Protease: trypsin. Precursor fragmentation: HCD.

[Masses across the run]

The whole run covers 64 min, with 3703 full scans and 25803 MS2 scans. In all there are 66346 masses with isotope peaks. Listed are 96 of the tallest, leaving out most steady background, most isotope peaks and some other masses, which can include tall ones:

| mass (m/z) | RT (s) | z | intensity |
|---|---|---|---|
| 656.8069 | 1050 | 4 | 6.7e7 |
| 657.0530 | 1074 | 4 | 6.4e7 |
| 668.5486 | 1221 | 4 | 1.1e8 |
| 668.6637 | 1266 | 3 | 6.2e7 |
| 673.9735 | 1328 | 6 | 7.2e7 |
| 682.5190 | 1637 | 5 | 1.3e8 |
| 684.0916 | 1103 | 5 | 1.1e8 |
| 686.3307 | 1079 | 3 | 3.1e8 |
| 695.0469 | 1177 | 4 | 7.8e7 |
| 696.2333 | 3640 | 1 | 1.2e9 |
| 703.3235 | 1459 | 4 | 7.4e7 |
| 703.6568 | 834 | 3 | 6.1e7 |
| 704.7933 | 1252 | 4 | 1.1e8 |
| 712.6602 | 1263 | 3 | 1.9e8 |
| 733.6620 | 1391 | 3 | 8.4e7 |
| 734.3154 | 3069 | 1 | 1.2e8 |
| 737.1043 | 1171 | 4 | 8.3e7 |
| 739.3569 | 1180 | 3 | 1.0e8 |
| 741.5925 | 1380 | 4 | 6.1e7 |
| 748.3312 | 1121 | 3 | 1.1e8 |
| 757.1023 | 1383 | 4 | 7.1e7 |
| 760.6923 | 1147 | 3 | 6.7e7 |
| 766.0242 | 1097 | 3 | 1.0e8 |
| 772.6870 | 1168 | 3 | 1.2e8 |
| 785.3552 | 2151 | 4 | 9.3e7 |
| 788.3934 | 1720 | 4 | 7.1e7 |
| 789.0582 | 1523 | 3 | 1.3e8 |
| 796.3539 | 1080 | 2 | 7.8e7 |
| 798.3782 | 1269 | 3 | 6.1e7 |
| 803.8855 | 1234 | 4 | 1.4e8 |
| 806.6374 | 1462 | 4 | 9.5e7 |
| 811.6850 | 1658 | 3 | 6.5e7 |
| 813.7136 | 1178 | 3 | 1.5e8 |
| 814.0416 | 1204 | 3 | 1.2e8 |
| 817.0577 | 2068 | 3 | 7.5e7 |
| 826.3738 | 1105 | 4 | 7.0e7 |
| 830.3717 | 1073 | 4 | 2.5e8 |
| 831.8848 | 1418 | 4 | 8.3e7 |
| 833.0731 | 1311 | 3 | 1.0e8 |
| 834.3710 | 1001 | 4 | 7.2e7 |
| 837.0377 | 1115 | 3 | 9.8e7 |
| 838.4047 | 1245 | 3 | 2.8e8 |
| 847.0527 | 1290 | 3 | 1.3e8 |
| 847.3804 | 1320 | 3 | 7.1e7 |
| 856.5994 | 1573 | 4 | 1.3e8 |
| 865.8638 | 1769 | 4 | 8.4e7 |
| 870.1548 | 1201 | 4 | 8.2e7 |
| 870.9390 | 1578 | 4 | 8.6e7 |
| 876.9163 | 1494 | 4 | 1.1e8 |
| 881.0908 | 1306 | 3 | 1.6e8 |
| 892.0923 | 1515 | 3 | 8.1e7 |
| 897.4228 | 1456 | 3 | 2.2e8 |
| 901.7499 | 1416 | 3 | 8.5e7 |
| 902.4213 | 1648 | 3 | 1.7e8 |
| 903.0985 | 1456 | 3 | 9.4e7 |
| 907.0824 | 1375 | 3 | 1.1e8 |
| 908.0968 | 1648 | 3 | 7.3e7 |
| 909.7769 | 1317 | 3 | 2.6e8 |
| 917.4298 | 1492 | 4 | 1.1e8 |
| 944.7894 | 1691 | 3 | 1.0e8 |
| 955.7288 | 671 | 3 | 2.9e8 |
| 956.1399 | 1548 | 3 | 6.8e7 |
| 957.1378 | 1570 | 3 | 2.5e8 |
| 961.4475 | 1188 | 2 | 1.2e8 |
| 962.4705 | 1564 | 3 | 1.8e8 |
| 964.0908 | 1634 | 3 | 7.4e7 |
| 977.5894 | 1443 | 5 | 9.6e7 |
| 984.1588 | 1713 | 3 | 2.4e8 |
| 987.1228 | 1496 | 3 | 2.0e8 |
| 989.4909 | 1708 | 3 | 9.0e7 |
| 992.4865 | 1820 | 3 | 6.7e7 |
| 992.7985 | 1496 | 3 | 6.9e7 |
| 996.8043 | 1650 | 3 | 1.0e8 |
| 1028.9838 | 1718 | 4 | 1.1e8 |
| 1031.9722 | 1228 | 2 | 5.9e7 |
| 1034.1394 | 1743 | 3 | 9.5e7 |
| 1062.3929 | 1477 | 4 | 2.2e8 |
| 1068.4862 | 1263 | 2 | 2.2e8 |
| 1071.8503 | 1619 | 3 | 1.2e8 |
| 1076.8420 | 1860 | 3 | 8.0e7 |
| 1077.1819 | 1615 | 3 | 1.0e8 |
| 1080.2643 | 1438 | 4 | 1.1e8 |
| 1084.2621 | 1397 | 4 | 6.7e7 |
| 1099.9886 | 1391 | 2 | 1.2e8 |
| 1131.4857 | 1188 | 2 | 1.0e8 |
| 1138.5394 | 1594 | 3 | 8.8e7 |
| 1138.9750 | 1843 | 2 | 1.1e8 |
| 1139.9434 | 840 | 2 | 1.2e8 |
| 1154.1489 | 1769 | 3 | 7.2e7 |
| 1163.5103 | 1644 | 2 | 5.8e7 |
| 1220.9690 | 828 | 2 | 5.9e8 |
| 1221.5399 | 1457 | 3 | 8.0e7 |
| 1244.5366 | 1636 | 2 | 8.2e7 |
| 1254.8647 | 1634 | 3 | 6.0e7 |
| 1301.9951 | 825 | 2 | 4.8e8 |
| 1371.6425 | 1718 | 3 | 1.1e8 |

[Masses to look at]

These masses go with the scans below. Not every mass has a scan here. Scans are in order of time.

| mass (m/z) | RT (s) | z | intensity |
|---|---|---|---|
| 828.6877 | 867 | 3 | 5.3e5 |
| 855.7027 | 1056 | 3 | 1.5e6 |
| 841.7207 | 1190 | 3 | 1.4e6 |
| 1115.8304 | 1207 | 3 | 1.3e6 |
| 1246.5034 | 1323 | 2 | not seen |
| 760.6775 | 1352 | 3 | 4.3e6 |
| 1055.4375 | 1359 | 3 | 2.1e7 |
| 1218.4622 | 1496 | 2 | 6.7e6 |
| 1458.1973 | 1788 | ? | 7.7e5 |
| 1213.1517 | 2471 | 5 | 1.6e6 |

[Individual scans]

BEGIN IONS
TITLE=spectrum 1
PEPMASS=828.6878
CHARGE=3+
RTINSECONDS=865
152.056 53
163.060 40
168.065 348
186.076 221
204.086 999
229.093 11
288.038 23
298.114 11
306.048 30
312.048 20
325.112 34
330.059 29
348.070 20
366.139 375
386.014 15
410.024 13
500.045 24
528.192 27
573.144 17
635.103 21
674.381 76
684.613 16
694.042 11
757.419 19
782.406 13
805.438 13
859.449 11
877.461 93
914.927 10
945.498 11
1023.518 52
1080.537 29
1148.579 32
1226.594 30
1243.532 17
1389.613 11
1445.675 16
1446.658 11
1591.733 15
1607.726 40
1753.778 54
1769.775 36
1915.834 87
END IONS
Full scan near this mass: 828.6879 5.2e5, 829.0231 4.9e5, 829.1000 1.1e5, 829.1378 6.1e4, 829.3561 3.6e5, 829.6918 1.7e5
Peak labels: none made
Ranked matches: unassigned

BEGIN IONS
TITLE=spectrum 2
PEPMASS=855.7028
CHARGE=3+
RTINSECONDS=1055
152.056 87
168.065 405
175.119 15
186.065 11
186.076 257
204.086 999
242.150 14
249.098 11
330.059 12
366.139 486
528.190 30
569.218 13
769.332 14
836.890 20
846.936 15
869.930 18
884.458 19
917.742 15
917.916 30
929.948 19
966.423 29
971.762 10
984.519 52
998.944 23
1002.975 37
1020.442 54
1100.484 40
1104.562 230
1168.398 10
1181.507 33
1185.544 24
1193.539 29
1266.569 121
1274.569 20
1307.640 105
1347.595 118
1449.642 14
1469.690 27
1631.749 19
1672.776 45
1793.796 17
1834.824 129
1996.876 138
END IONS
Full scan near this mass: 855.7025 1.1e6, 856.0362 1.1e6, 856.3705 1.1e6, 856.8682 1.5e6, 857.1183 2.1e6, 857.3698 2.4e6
Peak labels: none made
Ranked matches: no peptide assigned

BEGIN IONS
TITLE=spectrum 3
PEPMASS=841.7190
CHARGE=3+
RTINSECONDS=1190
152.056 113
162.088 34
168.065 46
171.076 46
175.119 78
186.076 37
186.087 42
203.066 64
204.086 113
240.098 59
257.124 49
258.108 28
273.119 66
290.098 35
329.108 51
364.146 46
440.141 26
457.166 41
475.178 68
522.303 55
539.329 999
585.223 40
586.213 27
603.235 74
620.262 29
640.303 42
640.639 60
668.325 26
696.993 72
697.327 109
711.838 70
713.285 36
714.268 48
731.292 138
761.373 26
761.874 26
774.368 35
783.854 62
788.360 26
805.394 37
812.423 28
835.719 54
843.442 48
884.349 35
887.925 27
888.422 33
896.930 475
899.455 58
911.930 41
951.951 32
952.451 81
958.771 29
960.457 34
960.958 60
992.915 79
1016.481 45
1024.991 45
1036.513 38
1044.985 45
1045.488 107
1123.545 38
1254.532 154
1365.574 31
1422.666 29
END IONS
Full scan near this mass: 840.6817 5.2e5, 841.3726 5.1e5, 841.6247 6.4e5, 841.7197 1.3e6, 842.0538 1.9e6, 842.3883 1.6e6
Peak labels:
| m/z | ion |
|---|---|
| 175.119 | y1 |
| 186.087 | internal GQ |
| 203.066 | b2 |
| 257.124 | internal QQ |
| 273.119 | internal SGQ |
| 290.098 | b3 |
| 329.108 | b4-H2O |
| 457.166 | b5-H2O |
| 475.178 | b5 |
| 522.303 | y5-NH3 |
| 539.329 | y5 |
| 585.223 | b6-H2O |
| 586.213 | b6-NH3 |
| 603.235 | b6 |
| 711.838 | y14^2 |
| 713.285 | b7-H2O |
| 714.268 | b7-NH3 |
| 731.292 | b7 |
| 761.373 | y15^2 |
| 761.874 | y15^2 13C |
| 774.368 | y23^3 |
| 812.423 | y8 |
| 835.719 | prec-H2O^3 |
| 887.925 | y18-H2O^2 |
| 888.422 | y18-NH3^2 |
| 896.930 | y18^2 |
| 899.455 | y9 |
| 951.951 | y19-H2O^2 |
| 952.451 | y19-NH3^2 |
| 960.958 | y19^2 |
| 992.915 | b20^2 |
| 1016.481 | y20-NH3^2 |
| 1024.991 | y20^2 |
| 1036.513 | y10 |
| 1123.545 | y11 |
| 1254.532 | b13-H2O |
| 1422.666 | y14 |
Ranked matches:
- SDSGQQQPSSVGNQSHSASDPGPIR | 99%

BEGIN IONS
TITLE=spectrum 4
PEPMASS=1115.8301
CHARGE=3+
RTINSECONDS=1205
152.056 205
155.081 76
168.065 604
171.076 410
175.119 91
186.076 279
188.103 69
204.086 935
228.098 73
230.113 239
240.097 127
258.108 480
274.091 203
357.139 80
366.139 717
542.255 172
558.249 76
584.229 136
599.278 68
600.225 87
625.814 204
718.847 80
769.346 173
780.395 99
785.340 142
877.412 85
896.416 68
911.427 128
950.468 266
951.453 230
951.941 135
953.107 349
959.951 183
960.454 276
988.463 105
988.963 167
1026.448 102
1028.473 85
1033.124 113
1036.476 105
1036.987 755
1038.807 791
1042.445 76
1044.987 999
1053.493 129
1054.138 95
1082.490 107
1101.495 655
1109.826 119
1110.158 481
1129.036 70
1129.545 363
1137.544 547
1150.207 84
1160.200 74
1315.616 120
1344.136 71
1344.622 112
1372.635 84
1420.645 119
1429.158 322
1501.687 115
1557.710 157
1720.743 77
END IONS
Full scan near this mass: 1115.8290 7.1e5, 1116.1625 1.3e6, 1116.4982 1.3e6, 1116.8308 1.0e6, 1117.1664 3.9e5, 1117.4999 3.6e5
Peak labels:
| m/z | ion |
|---|---|
| 175.119 | y1 |
| 228.098 | internal P[Oxidation]GG |
| 240.097 | internal P[Oxidation]GS-H2O |
| 258.108 | internal P[Oxidation]GS |
| 625.814 | y13^2 |
| 718.847 | y15^2 |
| 780.395 | y8 |
| 911.427 | y19^2 |
| 950.468 | y10 |
| 959.951 | y20^2 |
| 960.454 | y20^2 13C |
| 988.463 | y21^2 |
| 988.963 | y21^2 13C |
| 1036.476 | y22-NH3^2 |
| 1044.987 | y22^2 |
| 1109.826 | prec-H2O^3 |
| 1110.158 | prec-NH3^3 |
| 1129.036 | y24-NH3^2 |
| 1137.544 | y24^2 |
Ranked matches:
- GMP[Oxidation]GSP[Oxidation]GGP[Oxidation]GNDGKP[Oxidation]GPP[Oxidation]GSQGESGRP[Oxidation]GPP[Oxidation]GPSGPR | 30%
- other | 70%

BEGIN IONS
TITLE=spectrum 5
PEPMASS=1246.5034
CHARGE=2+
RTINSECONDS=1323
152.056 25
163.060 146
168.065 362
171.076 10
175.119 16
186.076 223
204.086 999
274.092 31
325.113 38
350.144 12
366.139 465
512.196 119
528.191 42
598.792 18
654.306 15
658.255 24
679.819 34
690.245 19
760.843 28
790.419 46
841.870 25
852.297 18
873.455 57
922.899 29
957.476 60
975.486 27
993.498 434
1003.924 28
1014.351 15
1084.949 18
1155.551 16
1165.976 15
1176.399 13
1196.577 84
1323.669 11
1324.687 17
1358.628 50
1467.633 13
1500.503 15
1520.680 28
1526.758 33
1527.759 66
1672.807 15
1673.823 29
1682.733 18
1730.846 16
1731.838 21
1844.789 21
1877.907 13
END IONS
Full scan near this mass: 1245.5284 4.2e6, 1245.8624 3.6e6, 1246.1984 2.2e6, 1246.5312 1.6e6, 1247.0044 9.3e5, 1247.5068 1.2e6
Peak labels: none made
Ranked matches: no confident match

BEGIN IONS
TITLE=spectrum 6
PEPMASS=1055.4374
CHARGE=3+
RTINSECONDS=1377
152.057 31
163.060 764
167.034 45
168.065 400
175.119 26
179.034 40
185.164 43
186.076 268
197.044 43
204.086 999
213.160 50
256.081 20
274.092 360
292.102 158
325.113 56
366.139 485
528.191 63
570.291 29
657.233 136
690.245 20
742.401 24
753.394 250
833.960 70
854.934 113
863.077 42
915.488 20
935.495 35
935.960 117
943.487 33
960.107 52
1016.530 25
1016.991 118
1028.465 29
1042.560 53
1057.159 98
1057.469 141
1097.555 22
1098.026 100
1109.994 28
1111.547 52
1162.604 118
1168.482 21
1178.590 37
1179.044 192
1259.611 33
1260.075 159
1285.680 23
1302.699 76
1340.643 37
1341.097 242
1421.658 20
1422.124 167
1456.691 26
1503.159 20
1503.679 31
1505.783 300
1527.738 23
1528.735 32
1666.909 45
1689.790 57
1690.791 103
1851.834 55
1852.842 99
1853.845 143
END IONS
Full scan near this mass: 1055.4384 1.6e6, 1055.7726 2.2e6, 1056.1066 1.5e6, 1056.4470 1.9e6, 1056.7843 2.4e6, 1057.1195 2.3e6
Peak labels: none made
Ranked matches: no confident match

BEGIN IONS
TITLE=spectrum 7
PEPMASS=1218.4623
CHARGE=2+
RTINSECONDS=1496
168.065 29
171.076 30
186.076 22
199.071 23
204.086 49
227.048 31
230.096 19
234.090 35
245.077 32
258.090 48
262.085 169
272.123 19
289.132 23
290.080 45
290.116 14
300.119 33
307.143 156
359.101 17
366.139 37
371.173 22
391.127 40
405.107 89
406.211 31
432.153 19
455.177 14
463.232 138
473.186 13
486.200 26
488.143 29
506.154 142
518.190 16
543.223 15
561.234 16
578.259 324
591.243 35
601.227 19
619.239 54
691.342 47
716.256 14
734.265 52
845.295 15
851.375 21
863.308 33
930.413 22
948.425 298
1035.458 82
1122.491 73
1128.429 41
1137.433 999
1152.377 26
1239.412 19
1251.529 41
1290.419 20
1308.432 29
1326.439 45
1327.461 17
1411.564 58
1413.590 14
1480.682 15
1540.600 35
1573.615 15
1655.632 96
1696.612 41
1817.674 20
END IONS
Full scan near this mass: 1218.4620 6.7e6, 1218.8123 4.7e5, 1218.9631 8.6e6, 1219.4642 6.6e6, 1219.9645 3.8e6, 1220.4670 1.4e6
Peak labels:
| m/z | ion |
|---|---|
| 262.085 | a2 |
| 290.080 | b2 |
| 391.127 | b3 |
| 488.143 | b4-H2O |
| 506.154 | b4 |
| 591.243 | a5 |
| 601.227 | b5-H2O |
| 619.239 | b5 |
| 716.256 | b6-H2O |
| 734.265 | b6 |
| 845.295 | b7-H2O |
| 863.308 | b7 |
| 1413.590 | y12 |
| 1573.615 | y13 |
Ranked matches:
- C[Carbamidomethyl]ETDIDEC[Carbamidomethyl]SS[Phospho]LPC[Carbamidomethyl]LNGGIC[Carbamidomethyl]R | 35%
- C[Carbamidomethyl]ETDIDEC[Carbamidomethyl]S[Phospho]SLPC[Carbamidomethyl]LNGGIC[Carbamidomethyl]R | 25%
- other | 40%
Too few site-determining ions to place the modification firmly.

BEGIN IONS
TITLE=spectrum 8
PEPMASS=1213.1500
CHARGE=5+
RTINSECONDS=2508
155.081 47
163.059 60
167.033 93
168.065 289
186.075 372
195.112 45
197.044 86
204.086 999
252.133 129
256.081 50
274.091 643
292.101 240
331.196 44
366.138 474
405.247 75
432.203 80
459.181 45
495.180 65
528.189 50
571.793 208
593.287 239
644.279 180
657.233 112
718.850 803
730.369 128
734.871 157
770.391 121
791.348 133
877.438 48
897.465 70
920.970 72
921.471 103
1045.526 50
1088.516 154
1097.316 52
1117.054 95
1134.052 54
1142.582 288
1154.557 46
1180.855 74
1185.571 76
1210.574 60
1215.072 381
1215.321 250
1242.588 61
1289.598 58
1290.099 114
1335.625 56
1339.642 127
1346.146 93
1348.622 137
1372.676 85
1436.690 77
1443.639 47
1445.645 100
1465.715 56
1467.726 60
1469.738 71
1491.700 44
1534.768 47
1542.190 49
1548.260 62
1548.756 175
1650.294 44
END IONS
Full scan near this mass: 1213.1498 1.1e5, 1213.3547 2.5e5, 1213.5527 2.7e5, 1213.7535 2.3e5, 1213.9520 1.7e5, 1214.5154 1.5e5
Peak labels: none made
Ranked matches: no confident match

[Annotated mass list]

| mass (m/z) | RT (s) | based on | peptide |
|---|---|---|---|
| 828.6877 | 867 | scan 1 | unknown |
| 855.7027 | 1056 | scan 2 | unknown |
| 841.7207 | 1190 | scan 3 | SDSGQQQPSSVGNQSHSASDPGPIR |
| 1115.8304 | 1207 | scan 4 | GMP[Oxidation]GSP[Oxidation]GGP[Oxidation]GNDGKP[Oxidation]GPP[Oxidation]GSQGESGRP[Oxidation]GPP[Oxidation]GPSGPR (only a guess) |
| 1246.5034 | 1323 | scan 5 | unknown |
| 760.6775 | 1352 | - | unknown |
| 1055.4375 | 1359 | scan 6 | unknown |
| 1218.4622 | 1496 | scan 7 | C[Carbamidomethyl]ETDIDEC[Carbamidomethyl]SS[Phospho]LPC[Carbamidomethyl]LNGGIC[Carbamidomethyl]R (only a guess) |
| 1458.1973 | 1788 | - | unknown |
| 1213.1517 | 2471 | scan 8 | unknown |